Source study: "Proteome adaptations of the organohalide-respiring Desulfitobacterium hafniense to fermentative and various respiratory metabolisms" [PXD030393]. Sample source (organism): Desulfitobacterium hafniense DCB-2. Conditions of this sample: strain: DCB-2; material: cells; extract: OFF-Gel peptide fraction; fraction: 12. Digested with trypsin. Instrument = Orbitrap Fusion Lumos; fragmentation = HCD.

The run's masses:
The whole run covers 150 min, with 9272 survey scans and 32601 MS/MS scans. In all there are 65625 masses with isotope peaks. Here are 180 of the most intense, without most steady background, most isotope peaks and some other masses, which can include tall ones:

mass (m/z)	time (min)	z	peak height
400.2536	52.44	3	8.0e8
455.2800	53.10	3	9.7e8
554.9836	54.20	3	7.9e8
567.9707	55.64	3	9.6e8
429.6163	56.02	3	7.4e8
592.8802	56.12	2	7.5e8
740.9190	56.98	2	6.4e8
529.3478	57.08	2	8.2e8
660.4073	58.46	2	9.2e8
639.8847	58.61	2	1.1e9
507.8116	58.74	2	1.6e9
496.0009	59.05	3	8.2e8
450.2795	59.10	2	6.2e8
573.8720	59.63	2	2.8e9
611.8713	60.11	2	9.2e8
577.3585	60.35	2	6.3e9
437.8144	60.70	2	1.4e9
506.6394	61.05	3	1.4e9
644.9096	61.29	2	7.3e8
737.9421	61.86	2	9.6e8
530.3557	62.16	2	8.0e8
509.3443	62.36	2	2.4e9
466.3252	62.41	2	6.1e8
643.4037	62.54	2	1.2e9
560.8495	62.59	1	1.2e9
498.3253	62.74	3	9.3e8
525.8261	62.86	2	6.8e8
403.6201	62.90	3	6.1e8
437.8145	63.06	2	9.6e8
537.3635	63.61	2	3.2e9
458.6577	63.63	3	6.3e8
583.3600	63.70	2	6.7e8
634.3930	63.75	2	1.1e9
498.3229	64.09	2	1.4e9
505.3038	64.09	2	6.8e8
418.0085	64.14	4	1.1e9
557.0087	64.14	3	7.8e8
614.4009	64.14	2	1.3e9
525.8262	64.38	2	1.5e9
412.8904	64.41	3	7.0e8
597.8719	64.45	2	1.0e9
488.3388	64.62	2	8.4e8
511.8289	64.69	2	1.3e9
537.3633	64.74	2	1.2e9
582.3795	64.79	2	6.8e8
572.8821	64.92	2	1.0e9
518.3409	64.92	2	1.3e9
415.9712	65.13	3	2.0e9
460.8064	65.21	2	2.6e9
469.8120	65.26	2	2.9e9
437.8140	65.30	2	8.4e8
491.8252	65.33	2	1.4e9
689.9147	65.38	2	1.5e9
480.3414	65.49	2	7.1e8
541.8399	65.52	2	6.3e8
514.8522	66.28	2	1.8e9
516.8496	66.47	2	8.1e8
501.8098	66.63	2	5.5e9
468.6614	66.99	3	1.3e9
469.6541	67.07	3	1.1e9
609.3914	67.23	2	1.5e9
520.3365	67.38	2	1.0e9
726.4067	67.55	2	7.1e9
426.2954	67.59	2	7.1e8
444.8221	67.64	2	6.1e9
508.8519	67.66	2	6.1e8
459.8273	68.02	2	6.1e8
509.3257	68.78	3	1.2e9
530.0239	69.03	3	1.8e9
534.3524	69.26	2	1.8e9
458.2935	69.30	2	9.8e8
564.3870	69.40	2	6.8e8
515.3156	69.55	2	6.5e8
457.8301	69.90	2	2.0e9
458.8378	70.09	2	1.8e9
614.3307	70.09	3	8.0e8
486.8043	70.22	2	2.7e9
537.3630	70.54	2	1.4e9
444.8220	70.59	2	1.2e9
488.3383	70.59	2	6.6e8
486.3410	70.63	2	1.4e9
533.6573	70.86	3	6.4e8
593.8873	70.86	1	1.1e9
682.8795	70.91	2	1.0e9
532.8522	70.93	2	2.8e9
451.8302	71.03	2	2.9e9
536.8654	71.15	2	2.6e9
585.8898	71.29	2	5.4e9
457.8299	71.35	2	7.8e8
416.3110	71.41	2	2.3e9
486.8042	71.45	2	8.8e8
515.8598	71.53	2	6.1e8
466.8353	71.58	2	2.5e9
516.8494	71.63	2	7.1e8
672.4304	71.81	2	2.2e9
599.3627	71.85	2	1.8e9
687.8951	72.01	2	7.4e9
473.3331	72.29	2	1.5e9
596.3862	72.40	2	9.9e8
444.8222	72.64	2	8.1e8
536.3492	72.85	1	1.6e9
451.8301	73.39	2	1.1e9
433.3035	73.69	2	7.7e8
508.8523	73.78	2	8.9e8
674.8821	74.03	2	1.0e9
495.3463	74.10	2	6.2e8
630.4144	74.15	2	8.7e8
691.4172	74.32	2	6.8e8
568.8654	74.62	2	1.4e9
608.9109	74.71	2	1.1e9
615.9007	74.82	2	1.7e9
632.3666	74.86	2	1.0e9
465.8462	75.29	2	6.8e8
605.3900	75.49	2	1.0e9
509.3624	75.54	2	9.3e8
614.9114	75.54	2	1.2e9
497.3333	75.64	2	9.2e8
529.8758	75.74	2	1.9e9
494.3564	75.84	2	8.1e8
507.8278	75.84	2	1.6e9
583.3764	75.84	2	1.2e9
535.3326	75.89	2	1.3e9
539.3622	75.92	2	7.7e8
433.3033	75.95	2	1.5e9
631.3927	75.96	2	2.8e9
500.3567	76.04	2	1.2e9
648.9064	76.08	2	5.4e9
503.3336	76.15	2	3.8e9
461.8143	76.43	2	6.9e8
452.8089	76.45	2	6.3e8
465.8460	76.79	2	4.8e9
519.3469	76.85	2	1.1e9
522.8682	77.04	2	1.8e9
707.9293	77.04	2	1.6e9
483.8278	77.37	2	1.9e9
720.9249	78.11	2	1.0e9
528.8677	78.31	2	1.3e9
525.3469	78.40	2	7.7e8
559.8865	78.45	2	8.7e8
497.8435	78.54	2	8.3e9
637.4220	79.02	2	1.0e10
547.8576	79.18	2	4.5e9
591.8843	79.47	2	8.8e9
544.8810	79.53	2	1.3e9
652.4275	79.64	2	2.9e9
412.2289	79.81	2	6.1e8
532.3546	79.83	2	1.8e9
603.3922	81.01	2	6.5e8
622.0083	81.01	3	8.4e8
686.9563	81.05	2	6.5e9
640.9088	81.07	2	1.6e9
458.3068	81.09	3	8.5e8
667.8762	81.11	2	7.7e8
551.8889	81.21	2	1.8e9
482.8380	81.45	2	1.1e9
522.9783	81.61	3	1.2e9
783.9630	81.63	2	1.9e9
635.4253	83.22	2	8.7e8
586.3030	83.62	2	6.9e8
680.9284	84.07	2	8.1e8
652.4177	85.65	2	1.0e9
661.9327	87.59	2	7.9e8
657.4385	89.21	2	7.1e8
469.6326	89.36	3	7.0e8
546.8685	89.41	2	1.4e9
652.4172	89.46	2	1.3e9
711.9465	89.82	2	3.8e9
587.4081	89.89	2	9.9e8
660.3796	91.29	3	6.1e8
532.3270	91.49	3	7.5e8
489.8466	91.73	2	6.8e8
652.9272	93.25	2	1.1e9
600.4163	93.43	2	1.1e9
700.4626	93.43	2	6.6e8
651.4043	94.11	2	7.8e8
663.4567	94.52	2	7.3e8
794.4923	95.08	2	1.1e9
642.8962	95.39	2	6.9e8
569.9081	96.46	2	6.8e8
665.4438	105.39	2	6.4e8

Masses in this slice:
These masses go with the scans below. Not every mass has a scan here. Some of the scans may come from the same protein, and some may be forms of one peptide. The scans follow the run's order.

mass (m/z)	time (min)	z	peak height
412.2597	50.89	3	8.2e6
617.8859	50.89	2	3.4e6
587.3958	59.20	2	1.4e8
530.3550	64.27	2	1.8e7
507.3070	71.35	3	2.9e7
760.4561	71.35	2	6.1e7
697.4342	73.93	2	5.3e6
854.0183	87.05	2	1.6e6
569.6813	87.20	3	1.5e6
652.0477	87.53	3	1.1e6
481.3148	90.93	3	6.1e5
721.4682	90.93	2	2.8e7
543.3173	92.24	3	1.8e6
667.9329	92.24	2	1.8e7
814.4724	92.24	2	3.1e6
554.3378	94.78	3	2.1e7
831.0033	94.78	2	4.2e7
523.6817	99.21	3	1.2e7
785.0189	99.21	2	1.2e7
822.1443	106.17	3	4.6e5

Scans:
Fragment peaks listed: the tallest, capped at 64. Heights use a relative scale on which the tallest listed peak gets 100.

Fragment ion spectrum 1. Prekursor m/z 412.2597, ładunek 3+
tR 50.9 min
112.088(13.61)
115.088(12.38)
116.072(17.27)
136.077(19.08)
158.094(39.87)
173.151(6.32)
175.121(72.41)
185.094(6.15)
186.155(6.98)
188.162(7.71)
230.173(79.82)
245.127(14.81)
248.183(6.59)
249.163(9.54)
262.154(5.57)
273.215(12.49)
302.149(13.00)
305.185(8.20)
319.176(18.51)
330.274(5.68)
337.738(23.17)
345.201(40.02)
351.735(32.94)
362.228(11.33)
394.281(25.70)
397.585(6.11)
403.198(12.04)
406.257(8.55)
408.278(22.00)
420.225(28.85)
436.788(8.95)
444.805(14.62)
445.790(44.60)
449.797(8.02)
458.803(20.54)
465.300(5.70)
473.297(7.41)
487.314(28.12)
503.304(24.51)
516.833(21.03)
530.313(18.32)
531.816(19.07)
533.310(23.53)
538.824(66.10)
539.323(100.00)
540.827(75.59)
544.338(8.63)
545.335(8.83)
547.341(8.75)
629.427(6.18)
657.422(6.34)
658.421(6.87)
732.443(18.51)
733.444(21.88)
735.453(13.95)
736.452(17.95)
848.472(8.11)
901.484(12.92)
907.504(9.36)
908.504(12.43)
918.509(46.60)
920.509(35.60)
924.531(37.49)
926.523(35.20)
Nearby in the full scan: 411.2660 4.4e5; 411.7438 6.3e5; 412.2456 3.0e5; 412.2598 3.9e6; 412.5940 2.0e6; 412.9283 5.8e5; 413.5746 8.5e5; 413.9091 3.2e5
Sequences that fit:
  (+229.16)-DK(+229.16)LTGSR - 99%
Peak annotations:
112.088(13.61) [immonium R-NH3]
115.088(12.38) [none]
116.072(17.27) [none]
136.077(19.08) [none]
158.094(39.87) [y1-NH3]
173.151(6.32) [none]
175.121(72.41) [y1]
185.094(6.15) [none]
186.155(6.98) [none]
188.162(7.71) [none]
230.173(79.82) [whole tag]
245.127(14.81) [y2-NH3]
248.183(6.59) [none]
249.163(9.54) [none]
262.154(5.57) [y2]
273.215(12.49) [none]
302.149(13.00) [y3-NH3]
305.185(8.20) [none]
319.176(18.51) [y3]
330.274(5.68) [none]
337.738(23.17) [none]
345.201(40.02) [b1]
351.735(32.94) [b2²⁺]
362.228(11.33) [none]
394.281(25.70) [none]
397.585(6.11) [none]
403.198(12.04) [y4-NH3]
406.257(8.55) [precursor-H2O³⁺]
408.278(22.00) [b3²⁺]
420.225(28.85) [y4]
436.788(8.95) [y6-H2O²⁺]
444.805(14.62) [none]
445.790(44.60) [y6²⁺]
449.797(8.02) [b4-H2O²⁺]
458.803(20.54) [b4²⁺]
465.300(5.70) [none]
473.297(7.41) [none]
487.314(28.12) [b5²⁺]
503.304(24.51) [none]
516.833(21.03) [none]
530.313(18.32) [none]
531.816(19.07) [none]
533.310(23.53) [y5]
538.824(66.10) [none]
539.323(100.00) [none]
540.827(75.59) [none]
544.338(8.63) [none]
545.335(8.83) [none]
547.341(8.75) [none]
629.427(6.18) [internal-K(+229.16)LTG]
657.422(6.34) [none]
658.421(6.87) [none]
732.443(18.51) [none]
733.444(21.88) [none]
735.453(13.95) [none]
736.452(17.95) [none]
848.472(8.11) [none]
901.484(12.92) [none]
907.504(9.36) [none]
908.504(12.43) [none]
918.509(46.60) [none]
920.509(35.60) [none]
924.531(37.49) [none]
926.523(35.20) [none]

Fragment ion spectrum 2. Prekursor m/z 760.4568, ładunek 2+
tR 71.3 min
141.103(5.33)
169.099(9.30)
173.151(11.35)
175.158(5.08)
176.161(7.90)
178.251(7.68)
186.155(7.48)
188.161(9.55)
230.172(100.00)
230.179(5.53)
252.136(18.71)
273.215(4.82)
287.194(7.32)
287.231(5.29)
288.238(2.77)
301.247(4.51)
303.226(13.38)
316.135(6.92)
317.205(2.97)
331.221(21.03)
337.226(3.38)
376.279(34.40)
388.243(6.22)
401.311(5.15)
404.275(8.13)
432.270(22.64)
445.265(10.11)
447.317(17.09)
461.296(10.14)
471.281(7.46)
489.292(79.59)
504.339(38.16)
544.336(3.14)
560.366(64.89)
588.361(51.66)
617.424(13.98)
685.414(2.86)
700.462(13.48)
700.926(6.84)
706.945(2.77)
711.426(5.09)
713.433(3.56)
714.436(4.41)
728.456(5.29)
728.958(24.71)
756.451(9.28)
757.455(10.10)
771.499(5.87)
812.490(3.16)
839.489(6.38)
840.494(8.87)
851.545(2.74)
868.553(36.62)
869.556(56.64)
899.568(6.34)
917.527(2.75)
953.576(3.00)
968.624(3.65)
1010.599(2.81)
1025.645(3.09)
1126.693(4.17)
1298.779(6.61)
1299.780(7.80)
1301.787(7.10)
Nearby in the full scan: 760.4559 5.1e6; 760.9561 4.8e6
Sequences that fit:
  (+229.16)-TTGVPAM(+15.99)IGAK(+229.16) - 99%
Peak annotations:
141.103(5.33) [none]
169.099(9.30) [none]
173.151(11.35) [none]
175.158(5.08) [none]
176.161(7.90) [none]
178.251(7.68) [none]
186.155(7.48) [none]
188.161(9.55) [none]
230.172(100.00) [whole tag]
230.179(5.53) [none]
252.136(18.71) [none]
273.215(4.82) [none]
287.194(7.32) [none]
287.231(5.29) [none]
288.238(2.77) [none]
301.247(4.51) [none]
303.226(13.38) [a1]
316.135(6.92) [internal-PAM(+15.99)]
317.205(2.97) [none]
331.221(21.03) [b1]
337.226(3.38) [none]
376.279(34.40) [y1]
388.243(6.22) [none]
401.311(5.15) [none]
404.275(8.13) [a2]
432.270(22.64) [b2]
445.265(10.11) [none]
447.317(17.09) [y2]
461.296(10.14) [a3]
471.281(7.46) [b3-H2O]
489.292(79.59) [b3]
504.339(38.16) [y3]
544.336(3.14) [none]
560.366(64.89) [a4]
588.361(51.66) [b4]
617.424(13.98) [y4]
685.414(2.86) [b5]
700.462(13.48) [y5-CH4SO]
700.926(6.84) [none]
706.945(2.77) [none]
711.426(5.09) [none]
713.433(3.56) [none]
714.436(4.41) [none]
728.456(5.29) [a6]
728.958(24.71) [none]
756.451(9.28) [b6]
757.455(10.10) [none]
771.499(5.87) [y6-CH4SO]
812.490(3.16) [none]
839.489(6.38) [b7-CH4SO]
840.494(8.87) [none]
851.545(2.74) [none]
868.553(36.62) [y7-CH4SO]
869.556(56.64) [none]
899.568(6.34) [none]
917.527(2.75) [none]
953.576(3.00) [none]
968.624(3.65) [none]
1010.599(2.81) [none]
1025.645(3.09) [none]
1126.693(4.17) [none]
1298.779(6.61) [none]
1299.780(7.80) [none]
1301.787(7.10) [none]

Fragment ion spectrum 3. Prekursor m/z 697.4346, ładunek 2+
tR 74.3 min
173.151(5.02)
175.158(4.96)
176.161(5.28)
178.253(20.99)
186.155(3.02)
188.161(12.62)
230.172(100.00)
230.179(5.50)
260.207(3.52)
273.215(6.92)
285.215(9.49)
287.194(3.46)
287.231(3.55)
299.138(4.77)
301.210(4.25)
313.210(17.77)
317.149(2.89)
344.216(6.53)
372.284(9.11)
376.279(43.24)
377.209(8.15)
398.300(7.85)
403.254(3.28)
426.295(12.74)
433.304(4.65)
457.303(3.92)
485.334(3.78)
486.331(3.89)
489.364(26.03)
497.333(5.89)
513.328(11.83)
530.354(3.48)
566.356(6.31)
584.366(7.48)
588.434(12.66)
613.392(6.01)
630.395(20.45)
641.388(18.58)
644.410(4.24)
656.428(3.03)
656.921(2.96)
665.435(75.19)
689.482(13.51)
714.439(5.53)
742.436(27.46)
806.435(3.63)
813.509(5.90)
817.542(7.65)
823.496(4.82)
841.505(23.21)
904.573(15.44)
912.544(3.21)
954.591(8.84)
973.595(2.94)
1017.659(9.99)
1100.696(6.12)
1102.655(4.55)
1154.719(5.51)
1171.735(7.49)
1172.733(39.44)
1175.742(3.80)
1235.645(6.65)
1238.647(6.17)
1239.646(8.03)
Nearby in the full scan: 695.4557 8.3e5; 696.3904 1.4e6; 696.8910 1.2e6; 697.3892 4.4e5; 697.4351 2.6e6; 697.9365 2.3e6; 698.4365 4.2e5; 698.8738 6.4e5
Sequences that fit:
  (+229.16)-M(+15.99)LSQTVIK(+229.16) - 98%
Peak annotations:
173.151(5.02) [none]
175.158(4.96) [none]
176.161(5.28) [none]
178.253(20.99) [none]
186.155(3.02) [none]
188.161(12.62) [none]
230.172(100.00) [whole tag]
230.179(5.50) [none]
260.207(3.52) [none]
273.215(6.92) [none]
285.215(9.49) [none]
287.194(3.46) [none]
287.231(3.55) [none]
299.138(4.77) [none]
301.210(4.25) [none]
313.210(17.77) [none]
317.149(2.89) [none]
344.216(6.53) [none]
372.284(9.11) [none]
376.279(43.24) [y1]
377.209(8.15) [b1]
398.300(7.85) [none]
403.254(3.28) [none]
426.295(12.74) [b2-CH4SO]
433.304(4.65) [none]
457.303(3.92) [none]
485.334(3.78) [none]
486.331(3.89) [none]
489.364(26.03) [y2]
497.333(5.89) [none]
513.328(11.83) [b3-CH4SO]
530.354(3.48) [none]
566.356(6.31) [none]
584.366(7.48) [none]
588.434(12.66) [y3]
613.392(6.01) [none]
630.395(20.45) [none]
641.388(18.58) [b4-CH4SO]
644.410(4.24) [none]
656.428(3.03) [none]
656.921(2.96) [none]
665.435(75.19) [precursor-CH4SO²⁺]
689.482(13.51) [y4]
714.439(5.53) [none]
742.436(27.46) [b5-CH4SO]
806.435(3.63) [b5]
813.509(5.90) [none]
817.542(7.65) [y5]
823.496(4.82) [none]
841.505(23.21) [b6-CH4SO]
904.573(15.44) [y6]
912.544(3.21) [none]
954.591(8.84) [b7-CH4SO]
973.595(2.94) [none]
1017.659(9.99) [y7]
1100.696(6.12) [none]
1102.655(4.55) [none]
1154.719(5.51) [none]
1171.735(7.49) [none]
1172.733(39.44) [none]
1175.742(3.80) [none]
1235.645(6.65) [none]
1238.647(6.17) [none]
1239.646(8.03) [none]

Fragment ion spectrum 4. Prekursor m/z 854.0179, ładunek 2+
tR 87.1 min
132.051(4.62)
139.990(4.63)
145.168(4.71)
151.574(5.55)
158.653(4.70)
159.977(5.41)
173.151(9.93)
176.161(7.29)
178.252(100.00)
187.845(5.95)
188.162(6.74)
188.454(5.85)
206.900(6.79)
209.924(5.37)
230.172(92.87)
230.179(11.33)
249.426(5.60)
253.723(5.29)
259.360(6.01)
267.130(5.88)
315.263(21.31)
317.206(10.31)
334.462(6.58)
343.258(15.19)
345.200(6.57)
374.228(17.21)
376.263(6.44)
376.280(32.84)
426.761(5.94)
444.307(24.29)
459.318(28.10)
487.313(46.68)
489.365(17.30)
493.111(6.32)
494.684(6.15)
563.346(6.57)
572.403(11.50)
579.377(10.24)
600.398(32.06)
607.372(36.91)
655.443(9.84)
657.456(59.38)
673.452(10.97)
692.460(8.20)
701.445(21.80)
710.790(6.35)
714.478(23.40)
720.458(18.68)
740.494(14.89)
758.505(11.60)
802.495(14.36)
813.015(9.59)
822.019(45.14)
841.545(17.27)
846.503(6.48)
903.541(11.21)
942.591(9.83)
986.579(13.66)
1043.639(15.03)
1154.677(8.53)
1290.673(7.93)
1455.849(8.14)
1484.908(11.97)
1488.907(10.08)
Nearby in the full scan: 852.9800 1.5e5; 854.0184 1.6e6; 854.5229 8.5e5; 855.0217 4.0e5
Sequences that fit:
  (+229.16)-SGLLTTTM(+15.99)PALK(+229.16) - 95%
Peak annotations:
132.051(4.62) [none]
139.990(4.63) [none]
145.168(4.71) [none]
151.574(5.55) [none]
158.653(4.70) [none]
159.977(5.41) [none]
173.151(9.93) [none]
176.161(7.29) [none]
178.252(100.00) [none]
187.845(5.95) [none]
188.162(6.74) [none]
188.454(5.85) [none]
206.900(6.79) [none]
209.924(5.37) [none]
230.172(92.87) [whole tag]
230.179(11.33) [none]
249.426(5.60) [none]
253.723(5.29) [none]
259.360(6.01) [none]
267.130(5.88) [none]
315.263(21.31) [none]
317.206(10.31) [b1]
334.462(6.58) [none]
343.258(15.19) [none]
345.200(6.57) [none]
374.228(17.21) [b2]
376.263(6.44) [none]
376.280(32.84) [y1]
426.761(5.94) [none]
444.307(24.29) [none]
459.318(28.10) [a3]
487.313(46.68) [b3]
489.365(17.30) [y2]
493.111(6.32) [none]
494.684(6.15) [none]
563.346(6.57) [none]
572.403(11.50) [a4]
579.377(10.24) [none]
600.398(32.06) [b4]
607.372(36.91) [none]
655.443(9.84) [none]
657.456(59.38) [y4]
673.452(10.97) [a5]
692.460(8.20) [none]
701.445(21.80) [b5]
710.790(6.35) [none]
714.478(23.40) [none]
720.458(18.68) [none]
740.494(14.89) [y5-CH4SO]
758.505(11.60) [none]
802.495(14.36) [b6]
813.015(9.59) [none]
822.019(45.14) [precursor-CH4SO²⁺]
841.545(17.27) [y6-CH4SO]
846.503(6.48) [none]
903.541(11.21) [b7]
942.591(9.83) [y7-CH4SO]
986.579(13.66) [b8-CH4SO]
1043.639(15.03) [y8-CH4SO]
1154.677(8.53) [b10-CH4SO]
1290.673(7.93) [none]
1455.849(8.14) [none]
1484.908(11.97) [none]
1488.907(10.08) [none]

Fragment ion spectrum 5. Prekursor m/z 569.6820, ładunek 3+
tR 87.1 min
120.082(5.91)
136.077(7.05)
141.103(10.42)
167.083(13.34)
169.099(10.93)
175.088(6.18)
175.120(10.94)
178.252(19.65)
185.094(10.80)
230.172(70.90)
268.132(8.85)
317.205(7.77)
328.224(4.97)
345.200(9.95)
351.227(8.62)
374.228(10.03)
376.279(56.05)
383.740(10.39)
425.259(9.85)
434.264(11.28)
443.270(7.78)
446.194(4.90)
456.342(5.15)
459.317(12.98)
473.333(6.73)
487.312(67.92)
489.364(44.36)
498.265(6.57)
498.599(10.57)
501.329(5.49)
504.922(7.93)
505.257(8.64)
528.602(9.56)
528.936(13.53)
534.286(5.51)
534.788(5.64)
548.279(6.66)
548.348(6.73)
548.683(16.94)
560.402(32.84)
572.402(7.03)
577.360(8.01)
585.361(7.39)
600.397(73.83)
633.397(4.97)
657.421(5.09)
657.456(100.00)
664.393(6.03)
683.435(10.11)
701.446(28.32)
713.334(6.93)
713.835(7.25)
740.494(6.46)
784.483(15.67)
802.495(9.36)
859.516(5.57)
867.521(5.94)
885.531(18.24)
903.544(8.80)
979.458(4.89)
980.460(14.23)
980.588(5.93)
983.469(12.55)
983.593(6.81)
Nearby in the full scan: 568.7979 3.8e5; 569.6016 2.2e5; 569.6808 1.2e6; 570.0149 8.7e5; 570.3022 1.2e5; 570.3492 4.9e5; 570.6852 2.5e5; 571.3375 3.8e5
The same neutral mass as scan 4, in a different charge state and at about the same time. The peaks in common include scan 4's b3, b4, b5, b6, b7, y1, y2 and y4.
Sequences that fit:
  (+229.16)-SGLLTTTM(+15.99)PALK(+229.16) - 99%
Peak annotations:
120.082(5.91) [none]
136.077(7.05) [none]
141.103(10.42) [internal-PA-CO]
167.083(13.34) [none]
169.099(10.93) [internal-PA]
175.088(6.18) [none]
175.120(10.94) [none]
178.252(19.65) [none]
185.094(10.80) [none]
230.172(70.90) [whole tag]
268.132(8.85) [none]
317.205(7.77) [b1]
328.224(4.97) [internal-LLT]
345.200(9.95) [none]
351.227(8.62) [none]
374.228(10.03) [b2]
376.279(56.05) [y1]
383.740(10.39) [none]
425.259(9.85) [none]
434.264(11.28) [none]
443.270(7.78) [none]
446.194(4.90) [none]
456.342(5.15) [none]
459.317(12.98) [a3]
473.333(6.73) [none]
487.312(67.92) [b3]
489.364(44.36) [y2]
498.265(6.57) [none]
498.599(10.57) [none]
501.329(5.49) [none]
504.922(7.93) [none]
505.257(8.64) [none]
528.602(9.56) [none]
528.936(13.53) [none]
534.286(5.51) [none]
534.788(5.64) [none]
548.279(6.66) [none]
548.348(6.73) [precursor-CH4SO³⁺]
548.683(16.94) [none]
560.402(32.84) [y3]
572.402(7.03) [a4]
577.360(8.01) [none]
585.361(7.39) [none]
600.397(73.83) [b4]
633.397(4.97) [none]
657.421(5.09) [none]
657.456(100.00) [y4]
664.393(6.03) [none]
683.435(10.11) [b5-H2O]
701.446(28.32) [b5]
713.334(6.93) [none]
713.835(7.25) [none]
740.494(6.46) [y5-CH4SO]
784.483(15.67) [b6-H2O]
802.495(9.36) [b6]
859.516(5.57) [none]
867.521(5.94) [none]
885.531(18.24) [b7-H2O]
903.544(8.80) [b7]
979.458(4.89) [none]
980.460(14.23) [none]
980.588(5.93) [none]
983.469(12.55) [none]
983.593(6.81) [none]

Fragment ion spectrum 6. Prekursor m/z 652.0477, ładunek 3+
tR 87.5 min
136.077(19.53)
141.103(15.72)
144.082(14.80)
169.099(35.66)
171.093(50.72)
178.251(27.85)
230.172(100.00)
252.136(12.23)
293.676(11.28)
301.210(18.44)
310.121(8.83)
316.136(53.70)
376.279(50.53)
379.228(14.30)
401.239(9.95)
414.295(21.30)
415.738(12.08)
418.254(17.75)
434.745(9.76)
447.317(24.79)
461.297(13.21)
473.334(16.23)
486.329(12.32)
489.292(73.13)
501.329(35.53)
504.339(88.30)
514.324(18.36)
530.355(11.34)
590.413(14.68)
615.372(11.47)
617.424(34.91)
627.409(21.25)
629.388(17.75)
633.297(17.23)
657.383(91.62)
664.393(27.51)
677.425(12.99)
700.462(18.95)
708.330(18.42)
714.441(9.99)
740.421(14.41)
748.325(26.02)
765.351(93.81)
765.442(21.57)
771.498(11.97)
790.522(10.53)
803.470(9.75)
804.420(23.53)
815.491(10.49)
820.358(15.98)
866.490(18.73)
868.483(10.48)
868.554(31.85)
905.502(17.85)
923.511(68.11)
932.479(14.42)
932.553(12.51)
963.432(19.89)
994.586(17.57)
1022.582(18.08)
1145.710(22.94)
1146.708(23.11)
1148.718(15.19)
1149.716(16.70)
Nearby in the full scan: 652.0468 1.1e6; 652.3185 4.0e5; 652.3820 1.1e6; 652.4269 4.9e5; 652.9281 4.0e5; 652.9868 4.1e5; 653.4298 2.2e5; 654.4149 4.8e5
Compared with scan 2, this peptide measures about 434.22 Da heavier. Recurring here: scan 2's y1, y2, y3 and y4. Moved by the same mass: that scan's b1 to 765.442 (b5 here), b2 to 866.490 (b6 here), b3 to 923.511 (b7 here), b4 to 1022.582 (b8 here).
Sequences that fit:
  (+229.16)-AISYTTGVPAM(+15.99)IGAK(+229.16) - 95%
  (+229.16)-AISYTTGVP(+15.99)AMIGAK(+229.16) - 5%
Peak annotations (first sequence):
136.077(19.53) [immonium Y]
141.103(15.72) [none]
144.082(14.80) [none]
169.099(35.66) [none]
171.093(50.72) [none]
178.251(27.85) [none]
230.172(100.00) [whole tag]
252.136(12.23) [none]
293.676(11.28) [none]
301.210(18.44) [b1]
310.121(8.83) [none]
316.136(53.70) [internal-PAM(+15.99)]
376.279(50.53) [y1]
379.228(14.30) [none]
401.239(9.95) [none]
414.295(21.30) [b2]
415.738(12.08) [none]
418.254(17.75) [y6²⁺]
434.745(9.76) [none]
447.317(24.79) [y2]
461.297(13.21) [none]
473.334(16.23) [a3]
486.329(12.32) [y3-H2O]
489.292(73.13) [none]
501.329(35.53) [b3]
504.339(88.30) [y3]
514.324(18.36) [none]
530.355(11.34) [none]
590.413(14.68) [none]
615.372(11.47) [none]
617.424(34.91) [y4]
627.409(21.25) [none]
629.388(17.75) [none]
633.297(17.23) [none]
657.383(91.62) [none]
664.393(27.51) [b4]
677.425(12.99) [none]
700.462(18.95) [y5-CH4SO]
708.330(18.42) [none]
714.441(9.99) [none]
740.421(14.41) [none]
748.325(26.02) [none]
765.351(93.81) [none]
765.442(21.57) [b5]
771.498(11.97) [y6-CH4SO]
790.522(10.53) [none]
803.470(9.75) [none]
804.420(23.53) [none]
815.491(10.49) [none]
820.358(15.98) [none]
866.490(18.73) [b6]
868.483(10.48) [none]
868.554(31.85) [y7-CH4SO]
905.502(17.85) [b7-H2O]
923.511(68.11) [b7]
932.479(14.42) [none]
932.553(12.51) [y7]
963.432(19.89) [none]
994.586(17.57) [a8]
1022.582(18.08) [b8]
1145.710(22.94) [none]
1146.708(23.11) [none]
1148.718(15.19) [none]
1149.716(16.70) [none]

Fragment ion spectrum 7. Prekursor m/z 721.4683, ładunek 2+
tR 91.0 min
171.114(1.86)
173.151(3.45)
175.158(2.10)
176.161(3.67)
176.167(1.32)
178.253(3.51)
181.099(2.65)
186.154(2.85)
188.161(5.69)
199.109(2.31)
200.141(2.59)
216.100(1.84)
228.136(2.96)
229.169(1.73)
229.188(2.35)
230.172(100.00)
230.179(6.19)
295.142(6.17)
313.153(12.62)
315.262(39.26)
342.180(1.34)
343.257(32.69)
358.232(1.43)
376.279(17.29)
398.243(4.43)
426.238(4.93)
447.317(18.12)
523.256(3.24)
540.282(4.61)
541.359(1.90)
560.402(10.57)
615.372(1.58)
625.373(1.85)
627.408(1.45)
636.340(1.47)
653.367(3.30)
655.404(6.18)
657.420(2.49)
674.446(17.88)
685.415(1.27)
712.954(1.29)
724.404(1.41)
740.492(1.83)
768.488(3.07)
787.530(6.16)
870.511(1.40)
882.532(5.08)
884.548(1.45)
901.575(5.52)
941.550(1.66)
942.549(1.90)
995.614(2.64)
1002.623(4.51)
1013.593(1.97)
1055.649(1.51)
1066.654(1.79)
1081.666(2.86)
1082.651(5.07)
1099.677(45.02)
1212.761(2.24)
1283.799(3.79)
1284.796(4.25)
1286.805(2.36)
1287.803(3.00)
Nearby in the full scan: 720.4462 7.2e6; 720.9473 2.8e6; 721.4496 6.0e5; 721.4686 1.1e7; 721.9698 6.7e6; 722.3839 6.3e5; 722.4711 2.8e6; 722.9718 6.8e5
Sequences that fit:
  (+229.16)-IPTNINLAK(+229.16) - 99%
Peak annotations:
171.114(1.86) [internal-PT-CO]
173.151(3.45) [none]
175.158(2.10) [none]
176.161(3.67) [none]
176.167(1.32) [none]
178.253(3.51) [none]
181.099(2.65) [internal-PT-H2O]
186.154(2.85) [none]
188.161(5.69) [none]
199.109(2.31) [internal-PT]
200.141(2.59) [internal-NI-CO]
216.100(1.84) [internal-TN]
228.136(2.96) [internal-NI]
229.169(1.73) [none]
229.188(2.35) [none]
230.172(100.00) [whole tag]
230.179(6.19) [none]
295.142(6.17) [internal-PTN-H2O]
313.153(12.62) [internal-PTN]
315.262(39.26) [a1]
342.180(1.34) [internal-NIN]
343.257(32.69) [b1]
358.232(1.43) [none]
376.279(17.29) [y1]
398.243(4.43) [none]
426.238(4.93) [internal-PTNI]
447.317(18.12) [y2]
523.256(3.24) [none]
540.282(4.61) [internal-PTNIN]
541.359(1.90) [b3]
560.402(10.57) [y3]
615.372(1.58) [none]
625.373(1.85) [none]
627.408(1.45) [a4]
636.340(1.47) [none]
653.367(3.30) [internal-PTNINL]
655.404(6.18) [b4]
657.420(2.49) [y4-NH3]
674.446(17.88) [y4]
685.415(1.27) [none]
712.954(1.29) [precursor-NH3²⁺]
724.404(1.41) [none]
740.492(1.83) [a5]
768.488(3.07) [b5]
787.530(6.16) [y5]
870.511(1.40) [none]
882.532(5.08) [b6]
884.548(1.45) [y6-NH3]
901.575(5.52) [y6]
941.550(1.66) [none]
942.549(1.90) [none]
995.614(2.64) [b7]
1002.623(4.51) [y7]
1013.593(1.97) [none]
1055.649(1.51) [none]
1066.654(1.79) [b8]
1081.666(2.86) [y8-H2O]
1082.651(5.07) [y8-NH3]
1099.677(45.02) [y8]
1212.761(2.24) [none]
1283.799(3.79) [none]
1284.796(4.25) [none]
1286.805(2.36) [none]
1287.803(3.00) [none]

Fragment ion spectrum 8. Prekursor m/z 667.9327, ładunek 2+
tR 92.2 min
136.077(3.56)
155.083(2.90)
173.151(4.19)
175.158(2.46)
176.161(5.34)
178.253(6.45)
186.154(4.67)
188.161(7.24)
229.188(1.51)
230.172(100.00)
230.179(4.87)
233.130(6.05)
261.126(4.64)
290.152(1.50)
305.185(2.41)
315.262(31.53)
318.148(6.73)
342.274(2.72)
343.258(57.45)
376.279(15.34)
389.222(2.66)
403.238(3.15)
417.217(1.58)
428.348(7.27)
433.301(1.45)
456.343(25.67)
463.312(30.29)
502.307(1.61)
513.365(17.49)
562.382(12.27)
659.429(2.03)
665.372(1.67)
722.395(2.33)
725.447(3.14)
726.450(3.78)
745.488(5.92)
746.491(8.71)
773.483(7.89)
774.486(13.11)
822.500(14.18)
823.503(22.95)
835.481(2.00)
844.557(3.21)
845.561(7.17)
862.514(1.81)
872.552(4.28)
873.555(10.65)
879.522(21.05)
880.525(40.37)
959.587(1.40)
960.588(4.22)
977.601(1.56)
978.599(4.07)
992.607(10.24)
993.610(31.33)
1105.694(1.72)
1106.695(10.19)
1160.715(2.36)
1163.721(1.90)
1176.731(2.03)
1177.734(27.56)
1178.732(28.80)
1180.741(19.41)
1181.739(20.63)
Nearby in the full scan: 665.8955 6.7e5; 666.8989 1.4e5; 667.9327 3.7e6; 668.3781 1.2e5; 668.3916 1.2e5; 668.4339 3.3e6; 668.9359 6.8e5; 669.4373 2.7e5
Sequences that fit:
  (+229.16)-LLGPYVSK(+229.16) - 99%
Peak annotations:
136.077(3.56) [immonium Y]
155.083(2.90) [none]
173.151(4.19) [none]
175.158(2.46) [none]
176.161(5.34) [none]
178.253(6.45) [none]
186.154(4.67) [none]
188.161(7.24) [none]
229.188(1.51) [none]
230.172(100.00) [whole tag]
230.179(4.87) [none]
233.130(6.05) [none]
261.126(4.64) [none]
290.152(1.50) [none]
305.185(2.41) [none]
315.262(31.53) [a1]
318.148(6.73) [internal-GPY]
342.274(2.72) [none]
343.258(57.45) [b1]
376.279(15.34) [y1]
389.222(2.66) [none]
403.238(3.15) [y5-NH3²⁺]
417.217(1.58) [internal-GPYV]
428.348(7.27) [a2]
433.301(1.45) [none]
456.343(25.67) [b2]
463.312(30.29) [y2]
502.307(1.61) [none]
513.365(17.49) [b3]
562.382(12.27) [y3]
659.429(2.03) [none]
665.372(1.67) [none]
722.395(2.33) [none]
725.447(3.14) [y4]
726.450(3.78) [none]
745.488(5.92) [a5]
746.491(8.71) [none]
773.483(7.89) [b5]
774.486(13.11) [none]
822.500(14.18) [y5]
823.503(22.95) [none]
835.481(2.00) [none]
844.557(3.21) [a6]
845.561(7.17) [none]
862.514(1.81) [none]
872.552(4.28) [b6]
873.555(10.65) [none]
879.522(21.05) [y6]
880.525(40.37) [none]
959.587(1.40) [b7]
960.588(4.22) [none]
977.601(1.56) [none]
978.599(4.07) [none]
992.607(10.24) [y7]
993.610(31.33) [none]
1105.694(1.72) [none]
1106.695(10.19) [none]
1160.715(2.36) [none]
1163.721(1.90) [none]
1176.731(2.03) [none]
1177.734(27.56) [none]
1178.732(28.80) [none]
1180.741(19.41) [none]
1181.739(20.63) [none]

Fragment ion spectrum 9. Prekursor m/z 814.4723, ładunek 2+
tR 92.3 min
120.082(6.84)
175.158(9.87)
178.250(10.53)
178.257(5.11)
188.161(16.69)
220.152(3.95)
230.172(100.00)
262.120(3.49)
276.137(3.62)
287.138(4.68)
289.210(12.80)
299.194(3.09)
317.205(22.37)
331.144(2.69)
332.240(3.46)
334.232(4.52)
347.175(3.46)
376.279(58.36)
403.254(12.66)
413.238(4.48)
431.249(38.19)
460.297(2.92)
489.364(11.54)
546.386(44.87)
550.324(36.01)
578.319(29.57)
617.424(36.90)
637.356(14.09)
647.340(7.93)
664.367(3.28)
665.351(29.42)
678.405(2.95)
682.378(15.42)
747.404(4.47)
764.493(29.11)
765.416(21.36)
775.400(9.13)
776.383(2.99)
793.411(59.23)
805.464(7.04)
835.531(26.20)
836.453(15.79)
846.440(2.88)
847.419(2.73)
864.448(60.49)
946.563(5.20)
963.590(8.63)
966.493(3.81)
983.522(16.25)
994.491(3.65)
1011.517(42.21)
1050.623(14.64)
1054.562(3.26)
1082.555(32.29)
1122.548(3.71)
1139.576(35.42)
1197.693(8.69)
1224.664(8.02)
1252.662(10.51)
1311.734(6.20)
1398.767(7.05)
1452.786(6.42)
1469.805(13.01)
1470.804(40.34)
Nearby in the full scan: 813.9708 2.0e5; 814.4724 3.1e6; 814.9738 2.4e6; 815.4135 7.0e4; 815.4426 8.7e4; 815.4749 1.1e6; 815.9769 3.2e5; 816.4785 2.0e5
Sequences that fit:
  (+229.16)-SNFSQAFAGIK(+229.16) - 99%
Peak annotations:
120.082(6.84) [immonium F]
175.158(9.87) [none]
178.250(10.53) [none]
178.257(5.11) [none]
188.161(16.69) [none]
220.152(3.95) [none]
230.172(100.00) [whole tag]
262.120(3.49) [internal-NF]
276.137(3.62) [internal-FAG]
287.138(4.68) [internal-SQA]
289.210(12.80) [a1]
299.194(3.09) [none]
317.205(22.37) [b1]
331.144(2.69) [none]
332.240(3.46) [none]
334.232(4.52) [none]
347.175(3.46) [internal-QAF]
376.279(58.36) [y1]
403.254(12.66) [a2]
413.238(4.48) [b2-H2O]
431.249(38.19) [b2]
460.297(2.92) [none]
489.364(11.54) [y2]
546.386(44.87) [y3]
550.324(36.01) [a3]
578.319(29.57) [b3]
617.424(36.90) [y4]
637.356(14.09) [a4]
647.340(7.93) [b4-H2O]
664.367(3.28) [none]
665.351(29.42) [b4]
678.405(2.95) [none]
682.378(15.42) [none]
747.404(4.47) [none]
764.493(29.11) [y5]
765.416(21.36) [a5]
775.400(9.13) [b5-H2O]
776.383(2.99) [b5-NH3]
793.411(59.23) [b5]
805.464(7.04) [precursor-H2O²⁺]
835.531(26.20) [y6]
836.453(15.79) [a6]
846.440(2.88) [b6-H2O]
847.419(2.73) [b6-NH3]
864.448(60.49) [b6]
946.563(5.20) [y7-NH3]
963.590(8.63) [y7]
966.493(3.81) [none]
983.522(16.25) [a7]
994.491(3.65) [b7-NH3]
1011.517(42.21) [b7]
1050.623(14.64) [y8]
1054.562(3.26) [a8]
1082.555(32.29) [b8]
1122.548(3.71) [b9-NH3]
1139.576(35.42) [b9]
1197.693(8.69) [y9]
1224.664(8.02) [a10]
1252.662(10.51) [b10]
1311.734(6.20) [y10]
1398.767(7.05) [none]
1452.786(6.42) [none]
1469.805(13.01) [none]
1470.804(40.34) [none]

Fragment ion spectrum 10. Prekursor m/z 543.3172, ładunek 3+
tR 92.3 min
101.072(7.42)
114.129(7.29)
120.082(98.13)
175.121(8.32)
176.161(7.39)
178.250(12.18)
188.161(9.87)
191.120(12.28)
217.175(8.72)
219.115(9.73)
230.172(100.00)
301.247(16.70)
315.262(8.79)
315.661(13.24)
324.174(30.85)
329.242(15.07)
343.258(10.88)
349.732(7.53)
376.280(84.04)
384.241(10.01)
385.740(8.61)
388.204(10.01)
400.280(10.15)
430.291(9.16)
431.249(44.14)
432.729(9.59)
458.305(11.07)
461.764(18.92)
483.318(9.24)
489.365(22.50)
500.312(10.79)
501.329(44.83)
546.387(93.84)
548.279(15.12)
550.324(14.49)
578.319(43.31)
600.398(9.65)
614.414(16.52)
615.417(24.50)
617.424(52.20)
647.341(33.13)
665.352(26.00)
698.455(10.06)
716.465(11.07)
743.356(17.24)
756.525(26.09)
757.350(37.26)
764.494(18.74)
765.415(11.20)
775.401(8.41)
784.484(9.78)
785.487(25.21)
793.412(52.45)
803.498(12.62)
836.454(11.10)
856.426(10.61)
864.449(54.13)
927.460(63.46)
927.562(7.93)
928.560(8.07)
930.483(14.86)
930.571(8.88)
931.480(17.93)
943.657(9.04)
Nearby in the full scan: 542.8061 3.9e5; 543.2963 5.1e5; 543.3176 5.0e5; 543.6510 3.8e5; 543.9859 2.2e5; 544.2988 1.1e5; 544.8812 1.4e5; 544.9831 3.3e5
The same neutral mass as scan 9, in a different charge state and at about the same time. Recurring here: that scan's b4, b5, b6, y1, y2, y3, y4 and y5.
Sequences that fit:
  (+229.16)-SNFSQAFAGIK(+229.16) - 99%
Peak annotations:
101.072(7.42) [immonium Q]
114.129(7.29) [none]
120.082(98.13) [immonium F]
175.121(8.32) [none]
176.161(7.39) [none]
178.250(12.18) [none]
188.161(9.87) [none]
191.120(12.28) [internal-AF-CO]
217.175(8.72) [none]
219.115(9.73) [internal-AF]
230.172(100.00) [whole tag]
301.247(16.70) [none]
315.262(8.79) [none]
315.661(13.24) [none]
324.174(30.85) [none]
329.242(15.07) [none]
343.258(10.88) [none]
349.732(7.53) [none]
376.280(84.04) [y1]
384.241(10.01) [none]
385.740(8.61) [none]
388.204(10.01) [none]
400.280(10.15) [none]
430.291(9.16) [none]
431.249(44.14) [b2]
432.729(9.59) [none]
458.305(11.07) [none]
461.764(18.92) [none]
483.318(9.24) [none]
489.365(22.50) [y2]
500.312(10.79) [none]
501.329(44.83) [none]
546.387(93.84) [y3]
548.279(15.12) [none]
550.324(14.49) [a3]
578.319(43.31) [b3]
600.398(9.65) [y4-NH3]
614.414(16.52) [none]
615.417(24.50) [none]
617.424(52.20) [y4]
647.341(33.13) [b4-H2O]
665.352(26.00) [b4]
698.455(10.06) [none]
716.465(11.07) [none]
743.356(17.24) [none]
756.525(26.09) [none]
757.350(37.26) [none]
764.494(18.74) [y5]
765.415(11.20) [a5]
775.401(8.41) [b5-H2O]
784.484(9.78) [none]
785.487(25.21) [none]
793.412(52.45) [b5]
803.498(12.62) [none]
836.454(11.10) [a6]
856.426(10.61) [none]
864.449(54.13) [b6]
927.460(63.46) [none]
927.562(7.93) [none]
928.560(8.07) [none]
930.483(14.86) [none]
930.571(8.88) [none]
931.480(17.93) [none]
943.657(9.04) [none]

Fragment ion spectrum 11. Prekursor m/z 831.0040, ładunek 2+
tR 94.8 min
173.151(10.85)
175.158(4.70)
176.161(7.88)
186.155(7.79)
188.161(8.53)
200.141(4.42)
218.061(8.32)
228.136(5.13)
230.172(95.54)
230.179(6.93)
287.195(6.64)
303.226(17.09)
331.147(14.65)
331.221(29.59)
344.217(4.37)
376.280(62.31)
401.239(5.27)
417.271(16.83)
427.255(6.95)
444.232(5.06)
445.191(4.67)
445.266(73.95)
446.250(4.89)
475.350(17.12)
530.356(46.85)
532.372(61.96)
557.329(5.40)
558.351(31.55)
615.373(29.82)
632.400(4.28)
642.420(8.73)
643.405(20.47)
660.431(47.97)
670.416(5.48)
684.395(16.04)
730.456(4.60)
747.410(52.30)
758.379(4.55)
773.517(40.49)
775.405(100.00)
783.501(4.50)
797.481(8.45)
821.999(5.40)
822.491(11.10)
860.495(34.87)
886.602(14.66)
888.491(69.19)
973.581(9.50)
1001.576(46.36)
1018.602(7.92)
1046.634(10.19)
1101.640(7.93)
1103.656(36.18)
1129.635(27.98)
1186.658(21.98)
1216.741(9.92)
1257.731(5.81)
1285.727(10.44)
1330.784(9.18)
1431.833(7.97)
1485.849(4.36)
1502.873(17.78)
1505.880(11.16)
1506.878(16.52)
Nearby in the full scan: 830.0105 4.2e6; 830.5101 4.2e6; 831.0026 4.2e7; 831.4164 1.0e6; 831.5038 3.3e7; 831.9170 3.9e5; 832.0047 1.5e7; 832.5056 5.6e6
Sequences that fit:
  (+229.16)-TNIGC(+57.02)IIQGVK(+229.16) - 99%
Peak annotations:
173.151(10.85) [none]
175.158(4.70) [none]
176.161(7.88) [none]
186.155(7.79) [none]
188.161(8.53) [none]
200.141(4.42) [internal-NI-CO]
218.061(8.32) [internal-GC(+57.02)]
228.136(5.13) [internal-NI]
230.172(95.54) [whole tag]
230.179(6.93) [none]
287.195(6.64) [none]
303.226(17.09) [a1]
331.147(14.65) [internal-IGC(+57.02)]
331.221(29.59) [b1]
344.217(4.37) [none]
376.280(62.31) [y1]
401.239(5.27) [none]
417.271(16.83) [a2]
427.255(6.95) [b2-H2O]
444.232(5.06) [internal-IGC(+57.02)I]
445.191(4.67) [internal-NIGC(+57.02)]
445.266(73.95) [b2]
446.250(4.89) [none]
475.350(17.12) [y2]
530.356(46.85) [a3]
532.372(61.96) [y3]
557.329(5.40) [none]
558.351(31.55) [b3]
615.373(29.82) [b4]
632.400(4.28) [none]
642.420(8.73) [y4-H2O]
643.405(20.47) [y4-NH3]
660.431(47.97) [y4]
670.416(5.48) [none]
684.395(16.04) [none]
730.456(4.60) [none]
747.410(52.30) [a5]
758.379(4.55) [b5-NH3]
773.517(40.49) [y5]
775.405(100.00) [b5]
783.501(4.50) [none]
797.481(8.45) [none]
821.999(5.40) [precursor-H2O²⁺]
822.491(11.10) [precursor-NH3²⁺]
860.495(34.87) [a6]
886.602(14.66) [y6]
888.491(69.19) [b6]
973.581(9.50) [a7]
1001.576(46.36) [b7]
1018.602(7.92) [none]
1046.634(10.19) [y7]
1101.640(7.93) [a8]
1103.656(36.18) [y8]
1129.635(27.98) [b8]
1186.658(21.98) [b9]
1216.741(9.92) [y9]
1257.731(5.81) [a10]
1285.727(10.44) [b10]
1330.784(9.18) [y10]
1431.833(7.97) [none]
1485.849(4.36) [none]
1502.873(17.78) [none]
1505.880(11.16) [none]
1506.878(16.52) [none]

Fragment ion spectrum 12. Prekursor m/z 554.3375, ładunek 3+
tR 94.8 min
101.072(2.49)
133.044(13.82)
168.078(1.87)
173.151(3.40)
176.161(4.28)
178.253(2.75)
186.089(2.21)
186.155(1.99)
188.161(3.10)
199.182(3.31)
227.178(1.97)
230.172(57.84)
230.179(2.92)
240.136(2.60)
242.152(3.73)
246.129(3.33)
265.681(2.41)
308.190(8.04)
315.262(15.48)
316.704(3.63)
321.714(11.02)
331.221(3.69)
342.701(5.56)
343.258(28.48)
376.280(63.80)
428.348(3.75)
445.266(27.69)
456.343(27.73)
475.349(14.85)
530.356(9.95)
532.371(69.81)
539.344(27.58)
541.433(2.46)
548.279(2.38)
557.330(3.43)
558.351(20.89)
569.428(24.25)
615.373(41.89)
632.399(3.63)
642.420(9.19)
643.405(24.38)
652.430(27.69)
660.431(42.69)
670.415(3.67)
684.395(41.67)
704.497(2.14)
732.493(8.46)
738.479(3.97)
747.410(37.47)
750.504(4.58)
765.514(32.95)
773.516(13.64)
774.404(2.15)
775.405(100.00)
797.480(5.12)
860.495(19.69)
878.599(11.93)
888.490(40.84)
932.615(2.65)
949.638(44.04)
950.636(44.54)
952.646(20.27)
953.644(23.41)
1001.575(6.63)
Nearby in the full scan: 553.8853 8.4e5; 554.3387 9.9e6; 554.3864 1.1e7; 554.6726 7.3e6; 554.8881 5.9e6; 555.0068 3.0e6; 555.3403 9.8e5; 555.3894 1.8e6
The same neutral mass as scan 11, in a different charge state and at about the same time. Recurring here: scan 11's b5, b6, b7, y1, y2, y3, y4 and y5.
Sequences that fit:
  (+229.16)-TNIGC(+57.02)IIQGVK(+229.16) - 99%
Peak annotations:
101.072(2.49) [immonium Q]
133.044(13.82) [immonium C(cam)]
168.078(1.87) [none]
173.151(3.40) [none]
176.161(4.28) [none]
178.253(2.75) [none]
186.089(2.21) [internal-QG]
186.155(1.99) [none]
188.161(3.10) [none]
199.182(3.31) [internal-II-CO]
227.178(1.97) [internal-II]
230.172(57.84) [whole tag]
230.179(2.92) [none]
240.136(2.60) [none]
242.152(3.73) [internal-IQ]
246.129(3.33) [none]
265.681(2.41) [none]
308.190(8.04) [none]
315.262(15.48) [none]
316.704(3.63) [none]
321.714(11.02) [none]
331.221(3.69) [b1]
342.701(5.56) [none]
343.258(28.48) [none]
376.280(63.80) [y1]
428.348(3.75) [none]
445.266(27.69) [b2]
456.343(27.73) [none]
475.349(14.85) [y2]
530.356(9.95) [a3]
532.371(69.81) [y3]
539.344(27.58) [none]
541.433(2.46) [none]
548.279(2.38) [none]
557.330(3.43) [none]
558.351(20.89) [b3]
569.428(24.25) [none]
615.373(41.89) [b4]
632.399(3.63) [none]
642.420(9.19) [y4-H2O]
643.405(24.38) [y4-NH3]
652.430(27.69) [none]
660.431(42.69) [y4]
670.415(3.67) [none]
684.395(41.67) [none]
704.497(2.14) [none]
732.493(8.46) [none]
738.479(3.97) [none]
747.410(37.47) [a5]
750.504(4.58) [none]
765.514(32.95) [none]
773.516(13.64) [y5]
774.404(2.15) [none]
775.405(100.00) [b5]
797.480(5.12) [none]
860.495(19.69) [a6]
878.599(11.93) [none]
888.490(40.84) [b6]
932.615(2.65) [none]
949.638(44.04) [none]
950.636(44.54) [none]
952.646(20.27) [none]
953.644(23.41) [none]
1001.575(6.63) [b7]

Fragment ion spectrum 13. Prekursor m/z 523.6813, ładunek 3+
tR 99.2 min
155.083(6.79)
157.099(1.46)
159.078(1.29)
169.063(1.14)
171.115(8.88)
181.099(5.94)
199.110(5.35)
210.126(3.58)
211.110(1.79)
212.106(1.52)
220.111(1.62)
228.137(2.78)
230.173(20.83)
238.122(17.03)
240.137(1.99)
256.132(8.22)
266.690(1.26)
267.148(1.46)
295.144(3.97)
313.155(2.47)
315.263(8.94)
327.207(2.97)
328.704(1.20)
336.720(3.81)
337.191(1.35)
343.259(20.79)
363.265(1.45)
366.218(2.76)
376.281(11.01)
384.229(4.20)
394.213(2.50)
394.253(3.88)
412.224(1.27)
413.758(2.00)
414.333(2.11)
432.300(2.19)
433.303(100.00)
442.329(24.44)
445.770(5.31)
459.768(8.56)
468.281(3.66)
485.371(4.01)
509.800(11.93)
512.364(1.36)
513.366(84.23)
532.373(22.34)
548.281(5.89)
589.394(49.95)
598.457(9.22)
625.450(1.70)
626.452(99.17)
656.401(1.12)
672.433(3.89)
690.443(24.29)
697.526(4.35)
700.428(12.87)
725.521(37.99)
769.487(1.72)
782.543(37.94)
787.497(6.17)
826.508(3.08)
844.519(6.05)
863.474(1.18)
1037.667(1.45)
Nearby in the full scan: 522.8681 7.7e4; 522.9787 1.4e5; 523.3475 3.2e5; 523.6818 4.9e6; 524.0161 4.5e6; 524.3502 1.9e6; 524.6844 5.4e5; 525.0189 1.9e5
Sequences that fit:
  (+229.16)-IVALVGPTGVGK(+229.16) - 99%
Peak annotations:
155.083(6.79) [internal-GP]
157.099(1.46) [internal-VG]
159.078(1.29) [internal-TG]
169.063(1.14) [none]
171.115(8.88) [internal-VA]
181.099(5.94) [internal-PT-H2O]
199.110(5.35) [internal-PT]
210.126(3.58) [none]
211.110(1.79) [none]
212.106(1.52) [none]
220.111(1.62) [none]
228.137(2.78) [none]
230.173(20.83) [whole tag]
238.122(17.03) [internal-GPT-H2O]
240.137(1.99) [none]
256.132(8.22) [internal-GPT]
266.690(1.26) [y3²⁺]
267.148(1.46) [none]
295.144(3.97) [none]
313.155(2.47) [internal-GPTG]
315.263(8.94) [a1]
327.207(2.97) [none]
328.704(1.20) [none]
336.720(3.81) [y5-H2O²⁺]
337.191(1.35) [none]
343.259(20.79) [b1]
363.265(1.45) [none]
366.218(2.76) [none]
376.281(11.01) [y1]
384.229(4.20) [none]
394.213(2.50) [none]
394.253(3.88) [y6²⁺]
412.224(1.27) [internal-PTGVG]
413.758(2.00) [y7-H2O²⁺]
414.333(2.11) [a2]
432.300(2.19) [none]
433.303(100.00) [y2]
442.329(24.44) [b2]
445.770(5.31) [none]
459.768(8.56) [none]
468.281(3.66) [none]
485.371(4.01) [a3]
509.800(11.93) [none]
512.364(1.36) [none]
513.366(84.23) [b3]
532.373(22.34) [y3]
548.281(5.89) [none]
589.394(49.95) [y4]
598.457(9.22) [a4]
625.450(1.70) [none]
626.452(99.17) [b4]
656.401(1.12) [none]
672.433(3.89) [y5-H2O]
690.443(24.29) [y5]
697.526(4.35) [a5]
700.428(12.87) [none]
725.521(37.99) [b5]
769.487(1.72) [y6-H2O]
782.543(37.94) [b6]
787.497(6.17) [y6]
826.508(3.08) [y7-H2O]
844.519(6.05) [y7]
863.474(1.18) [none]
1037.667(1.45) [b9]

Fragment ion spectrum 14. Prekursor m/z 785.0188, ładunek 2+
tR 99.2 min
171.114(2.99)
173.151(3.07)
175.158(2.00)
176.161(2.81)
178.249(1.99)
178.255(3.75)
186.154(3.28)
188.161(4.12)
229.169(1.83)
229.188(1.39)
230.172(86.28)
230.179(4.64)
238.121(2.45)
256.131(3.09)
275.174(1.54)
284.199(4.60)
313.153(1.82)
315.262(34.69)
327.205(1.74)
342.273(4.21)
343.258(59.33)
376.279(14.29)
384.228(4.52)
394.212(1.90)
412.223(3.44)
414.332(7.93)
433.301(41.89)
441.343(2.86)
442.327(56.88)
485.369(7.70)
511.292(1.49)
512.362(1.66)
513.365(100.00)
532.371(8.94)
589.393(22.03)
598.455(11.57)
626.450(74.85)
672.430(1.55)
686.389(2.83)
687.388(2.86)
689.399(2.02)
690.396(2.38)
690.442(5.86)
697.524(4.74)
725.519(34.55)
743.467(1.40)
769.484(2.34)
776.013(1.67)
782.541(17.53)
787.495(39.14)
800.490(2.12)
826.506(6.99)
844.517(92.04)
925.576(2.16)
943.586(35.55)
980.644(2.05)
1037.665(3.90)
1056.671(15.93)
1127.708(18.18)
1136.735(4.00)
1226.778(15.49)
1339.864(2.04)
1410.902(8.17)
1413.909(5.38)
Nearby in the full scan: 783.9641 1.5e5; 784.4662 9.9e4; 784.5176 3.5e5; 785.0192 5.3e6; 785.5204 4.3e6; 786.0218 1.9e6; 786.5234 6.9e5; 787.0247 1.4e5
Same neutral mass as scan 13, at another charge and at about the same time. The peaks in common include scan 13's b9, y1, y2, y3, y4, y5, y6 and y7.
Sequences that fit:
  (+229.16)-IVALVGPTGVGK(+229.16) - 99%
Peak annotations:
171.114(2.99) [internal-VA]
173.151(3.07) [none]
175.158(2.00) [none]
176.161(2.81) [none]
178.249(1.99) [none]
178.255(3.75) [none]
186.154(3.28) [none]
188.161(4.12) [none]
229.169(1.83) [none]
229.188(1.39) [none]
230.172(86.28) [whole tag]
230.179(4.64) [none]
238.121(2.45) [internal-GPT-H2O]
256.131(3.09) [internal-GPT]
275.174(1.54) [none]
284.199(4.60) [internal-VAL]
313.153(1.82) [internal-GPTG]
315.262(34.69) [a1]
327.205(1.74) [none]
342.273(4.21) [none]
343.258(59.33) [b1]
376.279(14.29) [y1]
384.228(4.52) [none]
394.212(1.90) [none]
412.223(3.44) [internal-PTGVG]
414.332(7.93) [a2]
433.301(41.89) [y2]
441.343(2.86) [none]
442.327(56.88) [b2]
485.369(7.70) [a3]
511.292(1.49) [none]
512.362(1.66) [none]
513.365(100.00) [b3]
532.371(8.94) [y3]
589.393(22.03) [y4]
598.455(11.57) [a4]
626.450(74.85) [b4]
672.430(1.55) [y5-H2O]
686.389(2.83) [none]
687.388(2.86) [none]
689.399(2.02) [none]
690.396(2.38) [none]
690.442(5.86) [y5]
697.524(4.74) [a5]
725.519(34.55) [b5]
743.467(1.40) [none]
769.484(2.34) [y6-H2O]
776.013(1.67) [precursor-H2O²⁺]
782.541(17.53) [b6]
787.495(39.14) [y6]
800.490(2.12) [none]
826.506(6.99) [y7-H2O]
844.517(92.04) [y7]
925.576(2.16) [y8-H2O]
943.586(35.55) [y8]
980.644(2.05) [b8]
1037.665(3.90) [b9]
1056.671(15.93) [y9]
1127.708(18.18) [y10]
1136.735(4.00) [b10]
1226.778(15.49) [y11]
1339.864(2.04) [none]
1410.902(8.17) [none]
1413.909(5.38) [none]

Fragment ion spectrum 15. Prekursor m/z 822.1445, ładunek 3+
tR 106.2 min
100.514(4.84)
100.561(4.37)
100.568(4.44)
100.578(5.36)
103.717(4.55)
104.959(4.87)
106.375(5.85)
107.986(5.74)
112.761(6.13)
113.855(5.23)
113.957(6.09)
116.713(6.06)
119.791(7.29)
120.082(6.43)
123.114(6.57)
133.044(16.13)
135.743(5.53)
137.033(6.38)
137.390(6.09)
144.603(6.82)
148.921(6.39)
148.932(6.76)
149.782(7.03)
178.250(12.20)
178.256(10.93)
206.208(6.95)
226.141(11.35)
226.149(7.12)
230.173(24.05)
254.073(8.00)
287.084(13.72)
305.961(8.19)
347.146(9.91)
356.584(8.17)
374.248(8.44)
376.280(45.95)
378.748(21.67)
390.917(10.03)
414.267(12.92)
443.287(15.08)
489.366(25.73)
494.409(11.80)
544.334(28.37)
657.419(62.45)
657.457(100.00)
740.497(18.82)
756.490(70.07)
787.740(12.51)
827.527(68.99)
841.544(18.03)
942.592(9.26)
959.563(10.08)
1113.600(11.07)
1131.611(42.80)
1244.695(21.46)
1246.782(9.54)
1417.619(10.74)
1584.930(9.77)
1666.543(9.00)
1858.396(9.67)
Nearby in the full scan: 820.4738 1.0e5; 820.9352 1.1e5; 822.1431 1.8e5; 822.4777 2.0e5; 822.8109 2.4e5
Relative to scan 5, this peptide measures about 757.39 Da heavier. Recurring here: scan 5's y1, y2 and y4. Moved by the same mass: that scan's b2 to 1131.611 (b9 here), b3 to 1244.695 (b10 here).
Sequences that fit:
  (+229.16)-NVTLVAC(+57.02)SGLLTTTM(+15.99)PALK(+229.16) - 99%
Peak annotations:
100.514(4.84) [none]
100.561(4.37) [none]
100.568(4.44) [none]
100.578(5.36) [none]
103.717(4.55) [none]
104.959(4.87) [none]
106.375(5.85) [none]
107.986(5.74) [none]
112.761(6.13) [none]
113.855(5.23) [none]
113.957(6.09) [none]
116.713(6.06) [none]
119.791(7.29) [none]
120.082(6.43) [none]
123.114(6.57) [none]
133.044(16.13) [immonium C(cam)]
135.743(5.53) [none]
137.033(6.38) [none]
137.390(6.09) [none]
144.603(6.82) [none]
148.921(6.39) [none]
148.932(6.76) [none]
149.782(7.03) [none]
178.250(12.20) [none]
178.256(10.93) [none]
206.208(6.95) [none]
226.141(11.35) [none]
226.149(7.12) [none]
230.173(24.05) [whole tag]
254.073(8.00) [none]
287.084(13.72) [none]
305.961(8.19) [none]
347.146(9.91) [none]
356.584(8.17) [none]
374.248(8.44) [none]
376.280(45.95) [y1]
378.748(21.67) [none]
390.917(10.03) [none]
414.267(12.92) [none]
443.287(15.08) [b2]
489.366(25.73) [y2]
494.409(11.80) [none]
544.334(28.37) [b3]
657.419(62.45) [b4]
657.457(100.00) [y4]
740.497(18.82) [y5-CH4SO]
756.490(70.07) [b5]
787.740(12.51) [none]
827.527(68.99) [b6]
841.544(18.03) [y6-CH4SO]
942.592(9.26) [y7-CH4SO]
959.563(10.08) [none]
1113.600(11.07) [b9-H2O]
1131.611(42.80) [b9]
1244.695(21.46) [b10]
1246.782(9.54) [none]
1417.619(10.74) [none]
1584.930(9.77) [none]
1666.543(9.00) [none]
1858.396(9.67) [none]

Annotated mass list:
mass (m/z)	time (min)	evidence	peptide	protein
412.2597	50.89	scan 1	(+229.16)-DK(+229.16)LTGSR	Saccharopine dehydrogenase (B8FP80)
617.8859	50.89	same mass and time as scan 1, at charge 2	(+229.16)-DK(+229.16)LTGSR	Saccharopine dehydrogenase (B8FP80)
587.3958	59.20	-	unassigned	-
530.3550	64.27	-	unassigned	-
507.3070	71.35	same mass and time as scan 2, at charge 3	(+229.16)-TTGVPAM(+15.99)IGAK(+229.16)	Saccharopine dehydrogenase (B8FP80)
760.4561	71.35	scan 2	(+229.16)-TTGVPAM(+15.99)IGAK(+229.16)	Saccharopine dehydrogenase (B8FP80)
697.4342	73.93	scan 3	(+229.16)-M(+15.99)LSQTVIK(+229.16)	FAD linked oxidase domain protein (B8FVY6)
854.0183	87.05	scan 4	(+229.16)-SGLLTTTM(+15.99)PALK(+229.16)	Cobalamin B12-binding domain protein (B8FZU3)
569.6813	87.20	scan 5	(+229.16)-SGLLTTTM(+15.99)PALK(+229.16)	Cobalamin B12-binding domain protein (B8FZU3)
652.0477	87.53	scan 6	(+229.16)-AISYTTGVPAM(+15.99)IGAK(+229.16) (site uncertain)	Saccharopine dehydrogenase (B8FP80)
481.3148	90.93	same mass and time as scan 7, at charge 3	(+229.16)-IPTNINLAK(+229.16)	GCN5-related N-acetyltransferase (B8G1H7)
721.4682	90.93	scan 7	(+229.16)-IPTNINLAK(+229.16)	GCN5-related N-acetyltransferase (B8G1H7)
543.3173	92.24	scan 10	(+229.16)-SNFSQAFAGIK(+229.16)	FAD linked oxidase domain protein (B8FVY6)
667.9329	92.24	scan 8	(+229.16)-LLGPYVSK(+229.16)	GCN5-related N-acetyltransferase (B8G1H7)
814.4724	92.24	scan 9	(+229.16)-SNFSQAFAGIK(+229.16)	FAD linked oxidase domain protein (B8FVY6)
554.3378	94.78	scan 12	(+229.16)-TNIGC(+57.02)IIQGVK(+229.16)	Saccharopine dehydrogenase (B8FP80)
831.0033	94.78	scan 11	(+229.16)-TNIGC(+57.02)IIQGVK(+229.16)	Saccharopine dehydrogenase (B8FP80)
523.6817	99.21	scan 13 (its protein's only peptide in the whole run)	(+229.16)-IVALVGPTGVGK(+229.16)	Flagellar biosynthesis protein FlhF (B8FTQ0) (rests on one peptide)
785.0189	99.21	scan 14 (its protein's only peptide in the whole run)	(+229.16)-IVALVGPTGVGK(+229.16)	Flagellar biosynthesis protein FlhF (B8FTQ0) (rests on one peptide)
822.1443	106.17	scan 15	(+229.16)-NVTLVAC(+57.02)SGLLTTTM(+15.99)PALK(+229.16)	Cobalamin B12-binding domain protein (B8FZU3)

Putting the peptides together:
- Scans 1, 2, 6, 11 and 12: 4 peptides of Saccharopine dehydrogenase (Dhaf_1555, B8FP80). These scans cover residues 45-51, 305-315 and 341-355 of its 401 residues.
- Scans 3, 9 and 10: 2 peptides of FAD linked oxidase domain protein (Dhaf_0708, B8FVY6). These scans cover residues 1-8 and 347-357 of its 460 residues.
- Scans 4, 5 and 15: 2 peptides of Cobalamin B12-binding domain protein (Dhaf_1107, B8FZU3). These scans cover residues 139-157 of its 210 residues.
- Scans 7 and 8: 2 peptides of GCN5-related N-acetyltransferase (Dhaf_3210, B8G1H7). These scans cover residues 83-90 and 109-117 of its 304 residues.